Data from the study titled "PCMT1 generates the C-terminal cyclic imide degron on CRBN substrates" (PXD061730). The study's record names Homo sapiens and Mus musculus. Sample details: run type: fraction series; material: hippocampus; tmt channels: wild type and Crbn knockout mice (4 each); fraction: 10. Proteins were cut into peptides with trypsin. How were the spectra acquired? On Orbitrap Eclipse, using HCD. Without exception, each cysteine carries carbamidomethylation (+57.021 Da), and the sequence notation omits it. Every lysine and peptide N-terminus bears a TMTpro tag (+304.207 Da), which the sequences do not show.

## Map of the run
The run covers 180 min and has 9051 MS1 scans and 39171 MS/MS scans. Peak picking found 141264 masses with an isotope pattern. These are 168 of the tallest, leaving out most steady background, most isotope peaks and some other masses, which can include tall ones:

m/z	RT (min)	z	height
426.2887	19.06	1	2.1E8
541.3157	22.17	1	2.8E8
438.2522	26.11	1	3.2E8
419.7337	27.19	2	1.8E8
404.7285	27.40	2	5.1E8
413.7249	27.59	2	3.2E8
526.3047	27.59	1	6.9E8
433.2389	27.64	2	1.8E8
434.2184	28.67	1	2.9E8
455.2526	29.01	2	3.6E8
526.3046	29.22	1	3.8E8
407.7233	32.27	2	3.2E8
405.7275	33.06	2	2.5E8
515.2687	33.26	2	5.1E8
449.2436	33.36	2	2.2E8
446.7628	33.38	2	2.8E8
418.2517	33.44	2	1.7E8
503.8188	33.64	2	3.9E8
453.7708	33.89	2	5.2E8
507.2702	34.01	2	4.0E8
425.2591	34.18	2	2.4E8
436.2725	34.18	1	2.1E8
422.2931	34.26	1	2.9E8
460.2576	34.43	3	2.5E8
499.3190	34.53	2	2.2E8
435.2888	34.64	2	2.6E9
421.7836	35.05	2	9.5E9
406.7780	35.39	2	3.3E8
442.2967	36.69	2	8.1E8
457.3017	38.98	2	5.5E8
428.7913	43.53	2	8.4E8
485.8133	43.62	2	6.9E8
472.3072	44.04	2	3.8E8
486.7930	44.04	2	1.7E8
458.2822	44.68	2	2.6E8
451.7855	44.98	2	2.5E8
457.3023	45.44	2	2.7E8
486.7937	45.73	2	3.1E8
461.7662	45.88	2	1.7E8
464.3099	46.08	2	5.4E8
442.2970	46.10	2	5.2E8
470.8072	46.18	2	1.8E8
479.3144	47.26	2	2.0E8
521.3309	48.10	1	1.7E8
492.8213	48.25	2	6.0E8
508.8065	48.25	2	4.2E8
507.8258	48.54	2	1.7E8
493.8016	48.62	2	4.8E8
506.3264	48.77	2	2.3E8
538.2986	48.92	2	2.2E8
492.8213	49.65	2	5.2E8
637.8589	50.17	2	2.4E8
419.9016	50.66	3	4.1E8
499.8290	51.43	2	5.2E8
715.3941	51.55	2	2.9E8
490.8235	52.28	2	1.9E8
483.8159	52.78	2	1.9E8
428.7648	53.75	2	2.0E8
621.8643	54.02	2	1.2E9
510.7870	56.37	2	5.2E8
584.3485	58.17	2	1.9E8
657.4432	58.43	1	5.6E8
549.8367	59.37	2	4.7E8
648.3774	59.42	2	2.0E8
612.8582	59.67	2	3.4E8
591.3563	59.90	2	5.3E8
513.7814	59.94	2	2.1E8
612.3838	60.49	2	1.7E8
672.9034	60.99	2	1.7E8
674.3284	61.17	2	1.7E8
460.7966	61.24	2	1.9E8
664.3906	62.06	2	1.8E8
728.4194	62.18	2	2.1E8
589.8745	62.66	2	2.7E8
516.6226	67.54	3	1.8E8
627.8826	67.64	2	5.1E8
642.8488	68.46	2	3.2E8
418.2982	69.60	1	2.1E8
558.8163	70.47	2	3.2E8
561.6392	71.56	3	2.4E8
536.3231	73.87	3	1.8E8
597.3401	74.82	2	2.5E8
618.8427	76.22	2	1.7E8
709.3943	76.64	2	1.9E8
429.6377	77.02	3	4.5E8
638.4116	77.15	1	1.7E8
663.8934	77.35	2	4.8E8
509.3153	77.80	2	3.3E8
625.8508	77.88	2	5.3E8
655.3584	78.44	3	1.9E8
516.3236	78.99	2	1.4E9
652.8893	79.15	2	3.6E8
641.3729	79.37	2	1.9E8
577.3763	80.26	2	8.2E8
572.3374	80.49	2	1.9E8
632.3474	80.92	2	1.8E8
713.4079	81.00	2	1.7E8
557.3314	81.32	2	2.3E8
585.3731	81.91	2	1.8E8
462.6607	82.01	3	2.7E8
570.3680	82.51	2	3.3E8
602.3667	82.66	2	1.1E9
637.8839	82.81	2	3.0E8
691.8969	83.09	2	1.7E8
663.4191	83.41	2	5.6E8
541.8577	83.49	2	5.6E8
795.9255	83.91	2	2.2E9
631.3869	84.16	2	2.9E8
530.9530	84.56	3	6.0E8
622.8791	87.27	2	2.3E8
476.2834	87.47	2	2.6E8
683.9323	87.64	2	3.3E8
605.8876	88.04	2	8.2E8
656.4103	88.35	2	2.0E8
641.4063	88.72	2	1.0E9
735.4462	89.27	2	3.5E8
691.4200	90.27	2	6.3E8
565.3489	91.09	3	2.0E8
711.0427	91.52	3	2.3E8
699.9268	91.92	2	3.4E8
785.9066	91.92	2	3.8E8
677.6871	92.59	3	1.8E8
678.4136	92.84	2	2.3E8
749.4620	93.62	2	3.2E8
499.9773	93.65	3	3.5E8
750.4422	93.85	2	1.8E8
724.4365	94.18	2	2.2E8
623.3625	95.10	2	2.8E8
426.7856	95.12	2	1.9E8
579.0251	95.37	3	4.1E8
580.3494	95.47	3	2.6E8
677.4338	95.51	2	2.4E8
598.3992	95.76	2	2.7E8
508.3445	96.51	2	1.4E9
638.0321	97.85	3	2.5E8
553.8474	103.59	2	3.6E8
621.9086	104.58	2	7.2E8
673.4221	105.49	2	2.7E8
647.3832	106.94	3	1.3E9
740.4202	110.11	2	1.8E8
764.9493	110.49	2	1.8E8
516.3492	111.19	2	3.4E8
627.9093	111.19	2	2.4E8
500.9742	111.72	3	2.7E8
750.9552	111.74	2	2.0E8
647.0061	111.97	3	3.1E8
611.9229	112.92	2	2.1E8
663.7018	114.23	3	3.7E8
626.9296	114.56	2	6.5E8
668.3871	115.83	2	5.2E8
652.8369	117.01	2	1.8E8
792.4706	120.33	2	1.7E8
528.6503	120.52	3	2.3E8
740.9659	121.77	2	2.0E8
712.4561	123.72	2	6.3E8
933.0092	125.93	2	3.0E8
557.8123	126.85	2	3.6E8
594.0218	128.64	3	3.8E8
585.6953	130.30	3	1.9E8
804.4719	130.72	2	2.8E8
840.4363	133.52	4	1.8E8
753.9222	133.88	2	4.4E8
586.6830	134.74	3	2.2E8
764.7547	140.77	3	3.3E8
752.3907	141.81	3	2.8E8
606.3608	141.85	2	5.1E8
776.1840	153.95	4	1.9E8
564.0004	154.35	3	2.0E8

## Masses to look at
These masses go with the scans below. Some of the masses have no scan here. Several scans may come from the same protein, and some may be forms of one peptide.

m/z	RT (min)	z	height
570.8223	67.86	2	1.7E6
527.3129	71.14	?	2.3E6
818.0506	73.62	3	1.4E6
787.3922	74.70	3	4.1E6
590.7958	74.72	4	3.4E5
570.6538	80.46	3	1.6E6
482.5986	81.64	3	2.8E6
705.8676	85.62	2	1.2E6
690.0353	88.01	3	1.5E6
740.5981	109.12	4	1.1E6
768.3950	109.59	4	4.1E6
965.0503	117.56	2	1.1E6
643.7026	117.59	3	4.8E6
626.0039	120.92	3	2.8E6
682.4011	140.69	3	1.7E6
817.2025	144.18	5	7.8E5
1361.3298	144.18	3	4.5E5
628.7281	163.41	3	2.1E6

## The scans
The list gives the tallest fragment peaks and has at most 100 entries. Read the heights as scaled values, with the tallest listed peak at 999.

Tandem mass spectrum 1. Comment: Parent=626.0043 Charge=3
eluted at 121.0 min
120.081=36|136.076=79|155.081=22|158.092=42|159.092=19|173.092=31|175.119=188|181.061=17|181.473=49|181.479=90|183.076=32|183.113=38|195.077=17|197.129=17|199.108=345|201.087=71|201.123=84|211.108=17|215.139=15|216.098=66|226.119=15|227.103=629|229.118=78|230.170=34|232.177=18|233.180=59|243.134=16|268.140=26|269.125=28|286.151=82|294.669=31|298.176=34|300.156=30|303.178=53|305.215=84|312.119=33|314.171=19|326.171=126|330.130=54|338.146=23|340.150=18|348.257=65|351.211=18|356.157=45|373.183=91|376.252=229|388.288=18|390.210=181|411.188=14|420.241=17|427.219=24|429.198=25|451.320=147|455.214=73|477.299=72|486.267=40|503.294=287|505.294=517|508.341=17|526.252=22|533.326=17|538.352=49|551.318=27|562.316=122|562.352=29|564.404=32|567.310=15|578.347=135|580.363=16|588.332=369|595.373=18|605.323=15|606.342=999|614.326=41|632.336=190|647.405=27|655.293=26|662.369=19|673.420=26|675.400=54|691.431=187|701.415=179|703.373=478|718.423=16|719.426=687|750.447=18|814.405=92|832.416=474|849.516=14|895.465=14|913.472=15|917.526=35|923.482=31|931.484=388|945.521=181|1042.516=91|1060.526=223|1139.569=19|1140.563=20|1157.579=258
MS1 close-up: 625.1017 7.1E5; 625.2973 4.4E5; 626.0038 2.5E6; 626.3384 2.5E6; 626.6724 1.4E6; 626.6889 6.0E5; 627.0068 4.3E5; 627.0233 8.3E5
Leading candidate: AETLPEVEAELSQR (confidence 0.99)
Peak assignments:
y1-NH3 158.092
internal EA-CO 173.092
y1 175.119
internal EA-H2O 183.076
internal LS-H2O 183.113
internal TL-H2O 197.129
internal PE-CO 199.108
internal EA 201.087
internal LS 201.123
internal EV-H2O 211.108
internal TL 215.139
internal SQ 216.098
internal PE 227.103
internal EV 229.118
internal EL 243.134
y2-NH3 286.151
internal VEA 300.156
y2 303.178
cleaved tag 305.215
internal EAE-H2O 312.119
internal AEL 314.171
internal PEV 326.171
internal EAE 330.130
a1 348.257
y3-NH3 373.183
b1 376.252
y3 390.210
internal EVEA 429.198
internal PEVE 455.214
a2 477.299
y4-NH3 486.267
y4 503.294
b2 505.294
internal PEVEA 526.252
a3 578.347
b3-H2O 588.332
b3 606.342
y5-H2O 614.326
y5 632.336
internal PEVEAE 655.293
a4 691.431
b4-H2O 701.415
y6 703.373
b4 719.426
y7-H2O 814.405
y7 832.416
y8-H2O 913.472
a6 917.526
y8 931.484
b6 945.521
y9-H2O 1042.516
y9 1060.526
y10-H2O 1139.569
y10-NH3 1140.563
y10 1157.579

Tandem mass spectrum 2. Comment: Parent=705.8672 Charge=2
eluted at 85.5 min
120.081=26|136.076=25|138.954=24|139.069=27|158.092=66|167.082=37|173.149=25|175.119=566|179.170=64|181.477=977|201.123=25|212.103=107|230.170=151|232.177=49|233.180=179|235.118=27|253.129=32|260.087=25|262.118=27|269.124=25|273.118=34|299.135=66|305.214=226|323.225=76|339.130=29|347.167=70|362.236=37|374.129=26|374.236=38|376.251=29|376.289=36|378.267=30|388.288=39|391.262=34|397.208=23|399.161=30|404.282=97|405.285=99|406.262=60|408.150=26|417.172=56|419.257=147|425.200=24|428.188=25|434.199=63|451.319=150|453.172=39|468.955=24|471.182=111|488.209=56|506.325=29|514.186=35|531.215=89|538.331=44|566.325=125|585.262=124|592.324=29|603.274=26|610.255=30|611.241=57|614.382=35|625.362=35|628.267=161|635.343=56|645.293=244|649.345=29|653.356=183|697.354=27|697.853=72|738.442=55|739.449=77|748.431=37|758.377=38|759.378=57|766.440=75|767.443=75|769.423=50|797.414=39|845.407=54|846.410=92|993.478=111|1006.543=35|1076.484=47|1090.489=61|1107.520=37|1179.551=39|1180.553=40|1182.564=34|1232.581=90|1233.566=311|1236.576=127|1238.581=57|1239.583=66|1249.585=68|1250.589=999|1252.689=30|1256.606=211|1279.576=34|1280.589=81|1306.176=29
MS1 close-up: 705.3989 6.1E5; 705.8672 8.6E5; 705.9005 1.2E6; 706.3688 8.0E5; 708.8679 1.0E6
Leading candidate: NFSLPNSGDR (confidence 0.99)
Peak assignments:
imm F 120.081
y1-NH3 158.092
y1 175.119
internal SGD 260.087
y2-NH3 273.118
internal PNS 299.135
cleaved tag 305.214
y3 347.167
internal NSGD 374.129
a1 391.262
y4-NH3 417.172
b1 419.257
y4 434.199
internal PNSGD 471.182
y5-NH3 531.215
a2 538.331
b2 566.325
a3 625.362
y6-NH3 628.267
b3-H2O 635.343
y6 645.293
b3 653.356
precursor-NH3^2 697.354
a4 738.442
b4-H2O 748.431
y7 758.377
b4 766.440
y8 845.407

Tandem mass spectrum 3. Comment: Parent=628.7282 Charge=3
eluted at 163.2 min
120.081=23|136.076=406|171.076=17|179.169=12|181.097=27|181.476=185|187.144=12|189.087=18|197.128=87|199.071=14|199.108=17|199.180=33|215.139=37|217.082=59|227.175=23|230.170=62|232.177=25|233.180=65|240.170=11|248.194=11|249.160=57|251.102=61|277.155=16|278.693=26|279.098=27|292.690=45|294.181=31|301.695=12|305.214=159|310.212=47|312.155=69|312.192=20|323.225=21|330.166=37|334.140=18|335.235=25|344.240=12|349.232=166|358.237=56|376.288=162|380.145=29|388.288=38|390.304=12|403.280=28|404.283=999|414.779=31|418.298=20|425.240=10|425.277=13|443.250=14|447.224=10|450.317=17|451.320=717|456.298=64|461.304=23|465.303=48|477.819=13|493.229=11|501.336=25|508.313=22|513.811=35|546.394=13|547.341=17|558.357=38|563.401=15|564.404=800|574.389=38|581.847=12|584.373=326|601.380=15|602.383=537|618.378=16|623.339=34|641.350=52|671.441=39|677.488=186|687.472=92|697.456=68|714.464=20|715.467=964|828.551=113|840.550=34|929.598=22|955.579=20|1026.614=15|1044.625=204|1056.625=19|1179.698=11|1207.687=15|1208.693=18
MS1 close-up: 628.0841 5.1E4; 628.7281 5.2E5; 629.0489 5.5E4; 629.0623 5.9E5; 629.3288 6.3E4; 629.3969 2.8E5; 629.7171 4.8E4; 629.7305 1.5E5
Leading candidate: VPTLLTDYILK (confidence 0.99)
Peak assignments:
imm Y 136.076
internal PT-H2O 181.097
internal TL-CO 187.144
internal TD-CO 189.087
internal TL-H2O 197.128
internal TD-H2O 199.071
internal PT 199.108
internal LL-CO 199.180
internal TL 215.139
internal TD 217.082
internal LL 227.175
internal YI-CO 249.160
internal DY-CO 251.102
internal YI 277.155
internal DY 279.098
internal PTL-H2O 294.181
cleaved tag 305.214
internal LTD-H2O 312.155
internal PTL 312.192
internal LTD 330.166
a1 376.288
internal TDY 380.145
b1 404.283
internal PTLL 425.277
internal LLTD 443.250
y1 451.320
internal LTDY 493.229
b2 501.336
y2-H2O 546.394
y2 564.404
a3 574.389
b3-H2O 584.373
b3 602.383
internal PTLLTD 641.350
y3 677.488
a4 687.472
b4-H2O 697.456
b4 715.467
b5 828.551
y4 840.550
b6 929.598
y5 955.579
b7-H2O 1026.614
b7 1044.625
y6 1056.625
a8 1179.698
b8 1207.687
b8 isotope 1208.693

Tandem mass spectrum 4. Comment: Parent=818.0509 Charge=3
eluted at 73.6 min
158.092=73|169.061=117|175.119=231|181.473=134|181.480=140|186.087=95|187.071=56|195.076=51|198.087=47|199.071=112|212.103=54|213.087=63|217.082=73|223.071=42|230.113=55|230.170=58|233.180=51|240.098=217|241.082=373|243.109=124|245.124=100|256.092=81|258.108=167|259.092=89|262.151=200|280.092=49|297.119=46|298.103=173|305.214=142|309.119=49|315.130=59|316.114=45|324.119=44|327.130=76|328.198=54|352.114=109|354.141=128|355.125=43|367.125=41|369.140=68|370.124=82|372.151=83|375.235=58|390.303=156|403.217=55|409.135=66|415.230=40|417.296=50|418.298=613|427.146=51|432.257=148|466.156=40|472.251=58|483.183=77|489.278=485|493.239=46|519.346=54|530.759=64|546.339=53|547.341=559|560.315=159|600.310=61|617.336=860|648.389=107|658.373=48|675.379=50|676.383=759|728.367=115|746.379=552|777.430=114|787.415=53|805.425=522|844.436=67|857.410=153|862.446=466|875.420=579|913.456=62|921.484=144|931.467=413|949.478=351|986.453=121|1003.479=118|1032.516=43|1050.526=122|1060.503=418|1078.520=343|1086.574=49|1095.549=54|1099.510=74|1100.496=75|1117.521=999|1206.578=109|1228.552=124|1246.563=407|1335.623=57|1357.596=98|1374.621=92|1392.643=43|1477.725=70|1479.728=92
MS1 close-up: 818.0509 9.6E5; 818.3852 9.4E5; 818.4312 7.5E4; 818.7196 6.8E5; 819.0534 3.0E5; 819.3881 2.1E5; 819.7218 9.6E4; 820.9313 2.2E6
Leading candidate: IEEEGSEQEGGQEEGAGGLSR (confidence 0.99)
Peak assignments:
y1-NH3 158.092
internal EG-H2O 169.061
y1 175.119
internal GQ 186.087
internal EG 187.071
internal SE-H2O 199.071
internal SE 217.082
internal EQ-CO 230.113
internal EQ-H2O 240.098
internal EE-H2O 241.082
internal GGQ 243.109
y2-NH3 245.124
internal EQ 258.108
internal EE 259.092
y2 262.151
internal QEG-H2O 297.119
internal EEG-H2O 298.103
cleaved tag 305.214
internal QEG 315.130
internal EEG 316.114
internal QEGG 372.151
y3 375.235
a1 390.303
y4-NH3 415.230
b1 418.298
y4 432.257
y5-NH3 472.251
y5 489.278
y10-H2O^2 493.239
a2 519.346
y11^2 530.759
b2 547.341
y6 560.315
y7-NH3 600.310
y7 617.336
a3 648.389
b3-H2O 658.373
b3 676.383
y8-H2O 728.367
y8 746.379
a4 777.430
b4-H2O 787.415
b4 805.425
b5-H2O 844.436
y9-H2O 857.410
b5 862.446
y9 875.420
a6 921.484
b6-H2O 931.467
b6 949.478
y10-NH3 986.453
y10 1003.479
a7 1050.526
y11 1060.503
b7 1078.520
y12-H2O 1099.510
y12-NH3 1100.496
y12 1117.521
b8 1206.578
y13-H2O 1228.552
y13 1246.563
b9 1335.623
y14-NH3 1357.596
y14 1374.621
b10 1392.643

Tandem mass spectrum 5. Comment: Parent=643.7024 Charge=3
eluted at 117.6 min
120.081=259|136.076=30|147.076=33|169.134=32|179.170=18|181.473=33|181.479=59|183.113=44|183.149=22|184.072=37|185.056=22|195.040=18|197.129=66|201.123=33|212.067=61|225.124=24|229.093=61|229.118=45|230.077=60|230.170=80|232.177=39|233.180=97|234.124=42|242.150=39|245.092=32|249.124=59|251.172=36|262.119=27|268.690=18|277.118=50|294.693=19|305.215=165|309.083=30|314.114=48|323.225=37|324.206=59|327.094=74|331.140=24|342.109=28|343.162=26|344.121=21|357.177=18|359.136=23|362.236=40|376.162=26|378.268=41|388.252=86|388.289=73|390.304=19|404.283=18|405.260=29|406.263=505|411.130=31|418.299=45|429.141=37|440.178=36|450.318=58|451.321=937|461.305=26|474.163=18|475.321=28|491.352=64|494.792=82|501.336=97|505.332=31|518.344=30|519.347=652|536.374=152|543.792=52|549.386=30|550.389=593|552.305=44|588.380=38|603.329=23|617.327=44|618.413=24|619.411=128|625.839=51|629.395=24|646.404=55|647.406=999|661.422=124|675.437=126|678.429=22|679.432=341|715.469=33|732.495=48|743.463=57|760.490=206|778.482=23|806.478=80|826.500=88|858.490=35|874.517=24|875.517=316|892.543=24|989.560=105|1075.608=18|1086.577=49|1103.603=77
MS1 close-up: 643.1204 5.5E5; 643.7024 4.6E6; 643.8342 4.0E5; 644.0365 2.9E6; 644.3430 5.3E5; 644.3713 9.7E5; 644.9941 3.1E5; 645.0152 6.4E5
Leading candidate: TLQLDNNFEVK (confidence 0.99)
Peak assignments:
imm F 120.081
internal LD-CO 201.123
internal NN 229.093
internal LD 229.118
internal DN 230.077
internal NF-CO 234.124
internal LQ 242.150
internal FE-CO 249.124
internal NF 262.119
internal FE 277.118
cleaved tag 305.215
internal LDN 343.162
internal DNN 344.121
internal QLD 357.177
internal NNF 376.162
a1 378.268
b1 406.263
y1 451.321
a2 491.352
b2-H2O 501.336
b2 519.347
y2 550.389
a3 619.411
b3-H2O 629.395
b3 647.406
y3-H2O 661.422
y3 679.432
a4 732.495
b4-NH3 743.463
b4 760.490
y4 826.500
b5-NH3 858.490
b5 875.517
b6 989.560
a7 1075.608
b7-NH3 1086.577
b7 1103.603

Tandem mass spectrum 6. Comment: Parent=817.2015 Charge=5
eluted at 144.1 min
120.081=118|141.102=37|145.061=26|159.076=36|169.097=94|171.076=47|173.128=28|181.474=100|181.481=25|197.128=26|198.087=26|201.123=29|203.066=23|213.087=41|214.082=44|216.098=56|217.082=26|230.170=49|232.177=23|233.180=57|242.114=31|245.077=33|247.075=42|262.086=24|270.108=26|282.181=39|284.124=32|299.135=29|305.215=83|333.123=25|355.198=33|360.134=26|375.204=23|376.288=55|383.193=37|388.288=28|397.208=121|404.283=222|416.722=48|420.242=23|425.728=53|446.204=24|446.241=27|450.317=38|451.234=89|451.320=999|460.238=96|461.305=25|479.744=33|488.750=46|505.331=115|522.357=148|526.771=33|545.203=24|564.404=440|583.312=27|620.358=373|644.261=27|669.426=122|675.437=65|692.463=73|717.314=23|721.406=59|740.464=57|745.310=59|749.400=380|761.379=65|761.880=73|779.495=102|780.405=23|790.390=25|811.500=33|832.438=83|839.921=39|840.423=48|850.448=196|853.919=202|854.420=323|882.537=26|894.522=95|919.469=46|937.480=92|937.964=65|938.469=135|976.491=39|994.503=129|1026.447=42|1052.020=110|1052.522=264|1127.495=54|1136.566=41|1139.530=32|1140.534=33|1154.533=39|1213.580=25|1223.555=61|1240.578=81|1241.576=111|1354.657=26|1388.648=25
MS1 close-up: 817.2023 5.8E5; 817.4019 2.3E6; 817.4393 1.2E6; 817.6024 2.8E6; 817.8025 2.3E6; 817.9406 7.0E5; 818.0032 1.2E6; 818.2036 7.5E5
Leading candidate: VTDETSGCSLTCAQFHPDGLIFGTGTMDSQIK (confidence 0.90)
Peak assignments:
imm F 120.081
internal SG 145.061
internal GT 159.076
internal SL-CO 173.128
internal SQ-H2O 198.087
internal SL 201.123
internal DS 203.066
internal PD 213.087
internal SQ 216.098
internal TD 217.082
internal DE 245.077
internal MD 247.075
internal TC 262.086
internal PDG 270.108
cleaved tag 305.215
internal TCA 333.123
internal CAQ 360.134
a1 376.288
internal PDGL 383.193
b1 404.283
internal LTCA 446.204
y1 451.320
b2 505.331
y2 564.404
y8-H2O^2 583.312
b3 620.358
y3-NH3 675.437
y3 692.463
a4 721.406
b4 749.400
y4 779.495
b5-H2O 832.438
b5 850.448
y5 894.522
b6-H2O 919.469
b6 937.480
b7-H2O 976.491
b7 994.503
b8 1154.533
b9-H2O 1223.555
b9 1241.576
b10 1354.657
Further peaks fit a co-eluting peptide: DYTRPDLPSGDGQPALDPAIAAAFAK (4+), giving y2 522.357, y3 669.426, y4 740.464, y5 811.500, y6 882.537

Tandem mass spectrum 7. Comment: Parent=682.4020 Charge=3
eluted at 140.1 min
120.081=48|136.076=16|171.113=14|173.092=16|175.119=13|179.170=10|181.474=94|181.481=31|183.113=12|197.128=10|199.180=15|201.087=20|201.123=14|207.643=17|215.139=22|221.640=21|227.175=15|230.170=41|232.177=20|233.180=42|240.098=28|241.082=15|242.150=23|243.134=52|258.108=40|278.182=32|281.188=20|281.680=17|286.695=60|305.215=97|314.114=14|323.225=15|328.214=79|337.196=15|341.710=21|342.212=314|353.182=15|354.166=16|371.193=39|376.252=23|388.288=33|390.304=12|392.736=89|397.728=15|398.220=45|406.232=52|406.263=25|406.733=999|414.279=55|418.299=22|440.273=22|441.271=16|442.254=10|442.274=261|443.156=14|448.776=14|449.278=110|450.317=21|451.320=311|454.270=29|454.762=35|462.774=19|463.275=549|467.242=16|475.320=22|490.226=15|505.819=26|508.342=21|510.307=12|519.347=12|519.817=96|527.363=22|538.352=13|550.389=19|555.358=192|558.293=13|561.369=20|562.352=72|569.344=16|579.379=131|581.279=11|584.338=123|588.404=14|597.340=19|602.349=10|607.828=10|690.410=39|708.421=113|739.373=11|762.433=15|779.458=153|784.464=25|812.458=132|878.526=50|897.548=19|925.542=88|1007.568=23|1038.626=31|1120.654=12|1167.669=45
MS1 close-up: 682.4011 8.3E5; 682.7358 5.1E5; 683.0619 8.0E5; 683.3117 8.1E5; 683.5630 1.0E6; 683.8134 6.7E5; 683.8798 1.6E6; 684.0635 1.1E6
Leading candidate: HLQELLEVAEQK (confidence 0.99)
Peak assignments:
internal VA 171.113
internal AE-CO 173.092
internal LL-CO 199.180
internal AE 201.087
internal EL-CO 215.139
b1^2 221.640
internal LL 227.175
internal QE-H2O 240.098
internal LQ 242.150
internal EL 243.134
internal QE 258.108
b2^2 278.182
y2-NH3^2 281.680
cleaved tag 305.215
b3^2 342.212
internal LQE-H2O 353.182
internal LQE 371.193
b4-H2O^2 397.728
b4-NH3^2 398.220
b4^2 406.733
a1 414.279
b1 442.274
y1 451.320
b5-H2O^2 454.270
b5-NH3^2 454.762
b5^2 463.275
b6^2 519.817
a2 527.363
b2 555.358
y2-H2O 561.369
y2-NH3 562.352
y2 579.379
b7^2 584.338
y3-H2O 690.410
y3 708.421
y4-NH3 762.433
y4 779.458
a4 784.464
b4 812.458
y5 878.526
a5 897.548
b5 925.542
y6 1007.568
b6 1038.626
y7 1120.654
b7 1167.669

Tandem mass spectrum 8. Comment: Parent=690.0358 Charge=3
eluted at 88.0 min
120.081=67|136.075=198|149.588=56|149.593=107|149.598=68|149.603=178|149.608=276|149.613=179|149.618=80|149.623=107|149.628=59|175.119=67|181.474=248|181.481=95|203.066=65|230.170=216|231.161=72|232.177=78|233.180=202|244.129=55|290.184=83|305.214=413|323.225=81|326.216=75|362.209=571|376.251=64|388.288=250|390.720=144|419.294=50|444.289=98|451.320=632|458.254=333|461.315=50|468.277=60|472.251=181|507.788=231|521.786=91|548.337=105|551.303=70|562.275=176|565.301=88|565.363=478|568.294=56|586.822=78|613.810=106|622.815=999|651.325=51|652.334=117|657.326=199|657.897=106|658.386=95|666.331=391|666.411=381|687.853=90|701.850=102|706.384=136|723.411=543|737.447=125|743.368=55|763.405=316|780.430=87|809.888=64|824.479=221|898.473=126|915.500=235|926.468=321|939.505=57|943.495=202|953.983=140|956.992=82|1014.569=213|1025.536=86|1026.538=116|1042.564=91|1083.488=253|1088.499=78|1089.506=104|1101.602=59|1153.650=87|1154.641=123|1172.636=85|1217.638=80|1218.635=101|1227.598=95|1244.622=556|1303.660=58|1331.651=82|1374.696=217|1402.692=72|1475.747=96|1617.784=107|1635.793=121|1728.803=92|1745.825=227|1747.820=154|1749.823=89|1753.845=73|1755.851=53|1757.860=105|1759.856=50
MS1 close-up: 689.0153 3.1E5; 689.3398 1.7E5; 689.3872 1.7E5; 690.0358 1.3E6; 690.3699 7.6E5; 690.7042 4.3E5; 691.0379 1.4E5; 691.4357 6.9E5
Leading candidate: RFDGYVSDSATNK (confidence 0.99)
Peak assignments:
imm F 120.081
imm Y 136.075
internal SD 203.066
b1^2 231.161
cleaved tag 305.214
b3^2 362.209
b4^2 390.720
y1 451.320
b1 461.315
b5^2 472.251
b6^2 521.786
y2-NH3 548.337
b7^2 565.301
y2 565.363
b8-H2O^2 613.810
b8^2 622.815
b9-H2O^2 657.326
b9^2 666.331
y3 666.411
b10^2 701.850
b3-NH3 706.384
b3 723.411
y4 737.447
b11-H2O^2 743.368
b4-NH3 763.405
b4 780.430
y5 824.479
a5 915.500
b5-NH3 926.468
y6 939.505
b5 943.495
a6 1014.569
b6-NH3 1025.536
y7 1026.538
b6 1042.564
b8-NH3 1227.598
b8 1244.622
a9 1303.660
b9 1331.651
a10 1374.696
b10 1402.692
b12 1617.784

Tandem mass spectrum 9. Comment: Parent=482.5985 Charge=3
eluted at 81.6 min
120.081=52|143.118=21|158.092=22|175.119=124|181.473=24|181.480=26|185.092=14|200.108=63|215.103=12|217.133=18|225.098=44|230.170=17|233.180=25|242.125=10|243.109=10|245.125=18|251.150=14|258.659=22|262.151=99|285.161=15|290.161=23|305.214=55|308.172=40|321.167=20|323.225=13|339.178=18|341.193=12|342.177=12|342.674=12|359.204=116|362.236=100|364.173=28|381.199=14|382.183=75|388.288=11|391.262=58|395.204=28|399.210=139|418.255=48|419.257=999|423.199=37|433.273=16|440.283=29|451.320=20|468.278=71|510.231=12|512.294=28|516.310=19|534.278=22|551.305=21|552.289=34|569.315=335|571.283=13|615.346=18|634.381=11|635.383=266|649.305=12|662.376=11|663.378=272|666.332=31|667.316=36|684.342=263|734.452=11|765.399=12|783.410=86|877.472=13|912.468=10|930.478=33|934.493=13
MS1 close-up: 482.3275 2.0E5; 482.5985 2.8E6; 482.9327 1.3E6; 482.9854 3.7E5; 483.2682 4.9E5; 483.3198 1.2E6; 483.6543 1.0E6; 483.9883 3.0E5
Leading candidate: GGPFVDGIHSR (confidence 0.99)
Peak assignments:
imm F 120.081
y1-NH3 158.092
y1 175.119
y3^2 200.108
internal VD 215.103
internal HS 225.098
y2-NH3 245.125
internal IH 251.150
y2 262.151
y5^2 285.161
cleaved tag 305.214
internal GIH 308.172
y6^2 342.674
b1 362.236
y3-H2O 381.199
y3-NH3 382.183
a2 391.262
internal GIHS 395.204
y3 399.210
b2 419.257
internal DGIH 423.199
y4 512.294
b3 516.310
y5-H2O 551.305
y5-NH3 552.289
y5 569.315
a4 635.383
b4 663.378
y6-H2O 666.332
y6-NH3 667.316
y6 684.342
y7-H2O 765.399
y7 783.410
b6 877.472
y8-H2O 912.468
y8 930.478
b7 934.493

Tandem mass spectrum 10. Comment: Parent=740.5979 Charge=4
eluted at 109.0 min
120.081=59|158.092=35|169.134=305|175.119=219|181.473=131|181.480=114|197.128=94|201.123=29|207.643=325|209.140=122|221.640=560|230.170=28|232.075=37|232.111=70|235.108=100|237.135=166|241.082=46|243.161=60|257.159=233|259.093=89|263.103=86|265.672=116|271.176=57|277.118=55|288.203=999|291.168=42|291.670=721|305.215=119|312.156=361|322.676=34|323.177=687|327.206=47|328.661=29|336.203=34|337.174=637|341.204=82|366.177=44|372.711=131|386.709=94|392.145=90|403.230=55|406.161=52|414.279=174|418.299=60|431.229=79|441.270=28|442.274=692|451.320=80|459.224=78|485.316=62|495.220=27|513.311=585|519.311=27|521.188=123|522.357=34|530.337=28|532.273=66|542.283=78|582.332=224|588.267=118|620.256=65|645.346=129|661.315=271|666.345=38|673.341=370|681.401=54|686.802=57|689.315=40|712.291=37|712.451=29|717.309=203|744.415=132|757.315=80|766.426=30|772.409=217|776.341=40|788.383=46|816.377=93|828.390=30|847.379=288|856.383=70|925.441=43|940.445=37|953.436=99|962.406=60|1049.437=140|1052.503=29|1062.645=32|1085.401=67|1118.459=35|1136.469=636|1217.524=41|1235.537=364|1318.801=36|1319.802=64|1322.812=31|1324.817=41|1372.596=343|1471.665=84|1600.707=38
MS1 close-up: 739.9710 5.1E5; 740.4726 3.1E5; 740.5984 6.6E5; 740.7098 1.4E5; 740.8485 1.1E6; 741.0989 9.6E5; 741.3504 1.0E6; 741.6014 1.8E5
Leading candidate: HACVPVDFEEVHVSSN(deam)ADEEDIR (confidence 0.99)
Peak assignments:
imm F 120.081
y1-NH3 158.092
internal VP-CO 169.134
y1 175.119
internal VP 197.128
internal VH-CO 209.140
b1^2 221.640
internal AC 232.075
internal DF-CO 235.108
internal VH 237.135
internal EE-H2O 241.082
b2^2 257.159
internal EE 259.093
internal DF 263.103
y2-NH3 271.176
internal FE 277.118
y2 288.203
cleaved tag 305.215
internal PVD 312.156
internal VHV 336.203
b3^2 337.174
internal EVH 366.177
b4^2 386.709
internal DFE 392.145
y3 403.230
internal FEE 406.161
a1 414.279
b1 442.274
internal PVDF 459.224
a2 485.316
internal EEVH 495.220
b2 513.311
internal DFEE 521.188
y4 532.273
b7^2 542.283
internal PVDFE 588.267
a3 645.346
y5 661.315
b3 673.341
y12^2 686.802
internal PVDFEE 717.309
a4 744.415
b4 772.409
y6 776.341
y7 847.379
y8 962.406
y9 1049.437
y10-H2O 1118.459
y10 1136.469
y11-H2O 1217.524
y11 1235.537
y12 1372.596
y13 1471.665
y14 1600.707

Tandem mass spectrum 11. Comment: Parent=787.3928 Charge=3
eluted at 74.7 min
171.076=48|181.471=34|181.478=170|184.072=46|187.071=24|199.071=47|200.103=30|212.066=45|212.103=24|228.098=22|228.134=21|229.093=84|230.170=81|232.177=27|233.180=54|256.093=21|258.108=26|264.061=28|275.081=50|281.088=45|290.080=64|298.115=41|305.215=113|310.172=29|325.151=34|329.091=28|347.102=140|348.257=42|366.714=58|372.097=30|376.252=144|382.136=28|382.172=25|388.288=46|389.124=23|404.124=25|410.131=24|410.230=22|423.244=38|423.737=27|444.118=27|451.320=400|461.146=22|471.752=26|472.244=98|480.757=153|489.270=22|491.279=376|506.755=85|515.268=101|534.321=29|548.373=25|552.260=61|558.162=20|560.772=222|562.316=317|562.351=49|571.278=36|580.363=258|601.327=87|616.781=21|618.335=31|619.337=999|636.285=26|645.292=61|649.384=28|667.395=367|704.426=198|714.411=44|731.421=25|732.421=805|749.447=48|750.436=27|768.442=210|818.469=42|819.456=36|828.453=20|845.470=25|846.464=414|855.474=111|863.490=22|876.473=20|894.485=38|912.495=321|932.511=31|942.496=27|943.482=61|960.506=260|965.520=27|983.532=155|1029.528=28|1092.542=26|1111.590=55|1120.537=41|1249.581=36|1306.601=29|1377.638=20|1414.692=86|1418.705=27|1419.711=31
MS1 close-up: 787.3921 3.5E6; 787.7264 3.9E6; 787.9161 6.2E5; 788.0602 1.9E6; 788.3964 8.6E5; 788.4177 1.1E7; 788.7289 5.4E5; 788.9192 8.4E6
Leading candidate: ADAGLNNCEGAAGSTSEK (confidence 0.99)
Peak assignments:
internal DA 187.071
internal GAA 200.103
internal LN 228.134
internal NN 229.093
internal EGA 258.108
internal NC 275.081
internal CE 290.080
cleaved tag 305.215
internal CEG-H2O 329.091
internal CEG 347.102
a1 348.257
b1 376.252
internal NNC 389.124
internal NCE 404.124
y1 451.320
internal NCEG 461.146
b2 491.279
a3 534.321
b3 562.316
y2-H2O 562.351
y2 580.363
b4-H2O 601.327
b4 619.337
y3-H2O 649.384
y3 667.395
a5 704.426
b5-H2O 714.411
b5 732.421
y4-H2O 750.436
y4 768.442
a6 818.469
b6-H2O 828.453
b6 846.464
y5 855.474
y6-H2O 894.485
y6 912.495
a7 932.511
b7-H2O 942.496
b7-NH3 943.482
b7 960.506
y7-H2O 965.520
y7 983.532
a8 1092.542
y9 1111.590
b8 1120.537
b9 1249.581
b10 1306.601
b11 1377.638

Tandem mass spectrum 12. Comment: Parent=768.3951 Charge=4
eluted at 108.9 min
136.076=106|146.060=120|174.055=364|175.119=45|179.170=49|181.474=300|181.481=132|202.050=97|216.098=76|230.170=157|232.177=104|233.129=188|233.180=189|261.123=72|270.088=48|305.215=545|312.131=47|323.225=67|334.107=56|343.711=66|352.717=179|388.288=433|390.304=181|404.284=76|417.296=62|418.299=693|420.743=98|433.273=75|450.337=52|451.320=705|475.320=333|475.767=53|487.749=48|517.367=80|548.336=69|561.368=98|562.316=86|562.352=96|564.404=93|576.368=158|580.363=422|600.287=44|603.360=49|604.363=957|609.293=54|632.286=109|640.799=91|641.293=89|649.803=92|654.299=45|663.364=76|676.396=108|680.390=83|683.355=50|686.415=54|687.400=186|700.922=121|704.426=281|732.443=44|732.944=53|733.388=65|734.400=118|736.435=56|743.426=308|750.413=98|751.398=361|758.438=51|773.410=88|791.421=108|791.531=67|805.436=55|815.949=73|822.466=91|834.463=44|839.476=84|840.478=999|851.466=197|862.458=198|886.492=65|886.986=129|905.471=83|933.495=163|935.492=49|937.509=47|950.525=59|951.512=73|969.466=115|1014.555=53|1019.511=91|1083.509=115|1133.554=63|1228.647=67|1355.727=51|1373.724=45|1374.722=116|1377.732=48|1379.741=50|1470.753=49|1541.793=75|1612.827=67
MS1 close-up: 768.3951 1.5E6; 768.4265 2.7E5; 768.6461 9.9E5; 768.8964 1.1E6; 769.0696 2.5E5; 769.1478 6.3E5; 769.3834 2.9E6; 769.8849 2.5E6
Leading candidate: LGEM(ox)W(diox)NNTAADDKQPYEK (confidence 0.90)
Peak assignments:
imm Y 136.076
internal NT 216.098
internal PY-CO 233.129
internal PY 261.123
cleaved tag 305.215
internal GEM(ox) 334.107
a1 390.304
b1 418.299
y4^2 420.743
y1 451.320
b2 475.320
y5-H2O^2 475.767
internal DK 548.336
internal KQ 561.368
y2-H2O 562.352
a3 576.368
y2 580.363
b3 604.363
y12^3 663.364
internal DKQ 676.396
b4-CH4SO 687.400
y6^2 700.922
b4-H2O 733.388
internal ADDK 734.400
y3 743.426
b4 751.398
y7^2 758.438
internal DDKQ 791.421
y8^2 815.949
y4-H2O 822.466
y4 840.478
y9^2 851.466
y10^2 886.986
b5-CH4SO 905.471
y11^2 937.509
y5-H2O 950.525
y5-NH3 951.512
b5 969.466
b6-CH4SO 1019.511
b6 1083.509
b7-CH4SO 1133.554

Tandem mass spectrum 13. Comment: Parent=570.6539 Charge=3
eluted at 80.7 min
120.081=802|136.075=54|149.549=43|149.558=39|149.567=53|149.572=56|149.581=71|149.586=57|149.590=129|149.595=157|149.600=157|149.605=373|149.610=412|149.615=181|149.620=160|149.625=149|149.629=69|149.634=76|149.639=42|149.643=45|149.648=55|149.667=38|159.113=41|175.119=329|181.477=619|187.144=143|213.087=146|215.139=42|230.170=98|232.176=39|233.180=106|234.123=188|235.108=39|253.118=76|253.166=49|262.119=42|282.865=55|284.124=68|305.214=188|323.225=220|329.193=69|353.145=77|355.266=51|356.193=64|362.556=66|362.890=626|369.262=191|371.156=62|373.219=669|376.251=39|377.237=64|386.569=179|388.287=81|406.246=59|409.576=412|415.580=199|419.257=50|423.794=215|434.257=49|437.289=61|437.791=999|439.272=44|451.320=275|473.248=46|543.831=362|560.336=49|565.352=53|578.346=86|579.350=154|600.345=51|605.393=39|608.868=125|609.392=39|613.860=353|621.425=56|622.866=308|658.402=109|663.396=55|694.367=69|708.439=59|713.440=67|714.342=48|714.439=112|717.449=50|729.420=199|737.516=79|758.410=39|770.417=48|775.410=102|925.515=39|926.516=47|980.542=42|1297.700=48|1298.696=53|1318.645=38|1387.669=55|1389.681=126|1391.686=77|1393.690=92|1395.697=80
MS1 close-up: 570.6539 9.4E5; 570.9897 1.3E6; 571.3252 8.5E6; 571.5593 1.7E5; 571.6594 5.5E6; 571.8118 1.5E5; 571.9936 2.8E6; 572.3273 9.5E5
Leading candidate: KHPDASVNFS (confidence 0.98)
Peak assignments:
imm F 120.081
y2-H2O 235.108
y2 253.118
internal PDA 284.124
cleaved tag 305.214
b1^2 369.262
internal PDAS 371.156
b2^2 437.791
b4^2 543.831
b5^2 579.350
b6-H2O^2 613.860
b6^2 622.866
b7-H2O^2 663.396
b8^2 729.420
b1 737.516

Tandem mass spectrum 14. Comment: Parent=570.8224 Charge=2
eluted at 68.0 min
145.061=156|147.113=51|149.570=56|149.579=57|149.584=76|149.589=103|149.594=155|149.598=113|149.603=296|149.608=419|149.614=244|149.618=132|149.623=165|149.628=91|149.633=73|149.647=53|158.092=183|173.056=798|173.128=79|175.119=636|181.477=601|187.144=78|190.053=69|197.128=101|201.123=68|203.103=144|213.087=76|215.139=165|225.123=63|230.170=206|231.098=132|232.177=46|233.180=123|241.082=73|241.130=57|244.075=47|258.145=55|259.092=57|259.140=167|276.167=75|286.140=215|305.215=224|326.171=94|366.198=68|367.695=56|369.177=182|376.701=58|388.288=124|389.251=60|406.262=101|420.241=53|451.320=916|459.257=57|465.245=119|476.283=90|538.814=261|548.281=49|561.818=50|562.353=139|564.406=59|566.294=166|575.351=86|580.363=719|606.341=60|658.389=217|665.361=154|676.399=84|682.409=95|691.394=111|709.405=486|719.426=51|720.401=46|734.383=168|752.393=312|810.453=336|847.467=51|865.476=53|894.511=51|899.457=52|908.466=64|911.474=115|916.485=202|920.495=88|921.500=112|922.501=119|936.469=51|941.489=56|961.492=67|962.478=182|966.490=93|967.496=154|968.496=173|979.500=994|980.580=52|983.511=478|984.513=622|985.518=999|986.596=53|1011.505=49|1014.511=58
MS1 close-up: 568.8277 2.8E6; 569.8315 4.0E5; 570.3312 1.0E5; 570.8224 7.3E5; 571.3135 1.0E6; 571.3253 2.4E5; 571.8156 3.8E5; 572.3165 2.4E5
Leading candidate: CTVSLTR (confidence 0.99)
Peak assignments:
y1-NH3 158.092
y1 175.119
y2-NH3 259.140
y2 276.167
cleaved tag 305.215
y3 389.251
y4-NH3 459.257
b1 465.245
y4 476.283
b2-H2O 548.281
precursor-H2O^2 561.818
b2 566.294
y5 575.351
y6-H2O 658.389
b3 665.361
y6 676.399
b4-H2O 734.383
b4 752.393
b5-H2O 847.467
b5 865.476

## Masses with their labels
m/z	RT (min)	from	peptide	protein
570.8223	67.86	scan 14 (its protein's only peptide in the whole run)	CTVSLTR	Spats2l (rests on one peptide)
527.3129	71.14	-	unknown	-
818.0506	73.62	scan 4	IEEEGSEQEGGQEEGAGGLSR	Kank4
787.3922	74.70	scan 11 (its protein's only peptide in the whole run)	ADAGLNNCEGAAGSTSEK	Zfand5 (rests on one peptide)
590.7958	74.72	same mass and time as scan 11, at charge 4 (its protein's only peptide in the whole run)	ADAGLNNCEGAAGSTSEK	Zfand5 (rests on one peptide)
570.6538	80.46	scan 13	KHPDASVNFS	Hmgb1
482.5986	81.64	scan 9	GGPFVDGIHSR	Ppfia4
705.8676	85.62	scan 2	NFSLPNSGDR	Kank4
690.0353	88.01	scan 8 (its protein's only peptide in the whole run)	RFDGYVSDSATNK	Slc27a1 (rests on one peptide)
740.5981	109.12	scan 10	HACVPVDFEEVHVSSN(deam)ADEEDIR	Idh3g
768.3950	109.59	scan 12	LGEM(ox)W(diox)NNTAADDKQPYEK	Hmgb1
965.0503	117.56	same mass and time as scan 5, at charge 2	TLQLDNNFEVK	Prpf19
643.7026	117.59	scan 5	TLQLDNNFEVK	Prpf19
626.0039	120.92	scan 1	AETLPEVEAELSQR	Ppfia4
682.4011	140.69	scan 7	HLQELLEVAEQK	Ppfia4
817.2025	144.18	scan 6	VTDETSGCSLTCAQFHPDGLIFGTGTMDSQIK	Prpf19
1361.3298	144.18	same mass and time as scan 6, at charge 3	VTDETSGCSLTCAQFHPDGLIFGTGTMDSQIK	Prpf19
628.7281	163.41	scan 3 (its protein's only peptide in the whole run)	VPTLLTDYILK	Fez1 (rests on one peptide)

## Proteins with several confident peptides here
- Scans 1, 7 and 9: 3 peptides of Liprin-alpha 4 (Ppfia4, B8QI36). These scans cover residues 342-353, 361-374 and 473-483 of its 1187 residues.
- Scans 2 and 4: 2 peptides of KN motif and ankyrin repeat domain-containing protein 4 (Kank4, Q6P9J5). These scans cover residues 72-81 and 504-524 of its 1016 residues.
- Scans 5 and 6: 2 peptides of Pre-mRNA-processing factor 19 (Prpf19, Q99KP6). These scans cover residues 344-375 and 429-439 of its 504 residues.
- Scans 12 and 13: 2 peptides of High mobility group protein B1 (Hmgb1, P63158). These scans cover residues 30-39 and 129-146 of its 215 residues.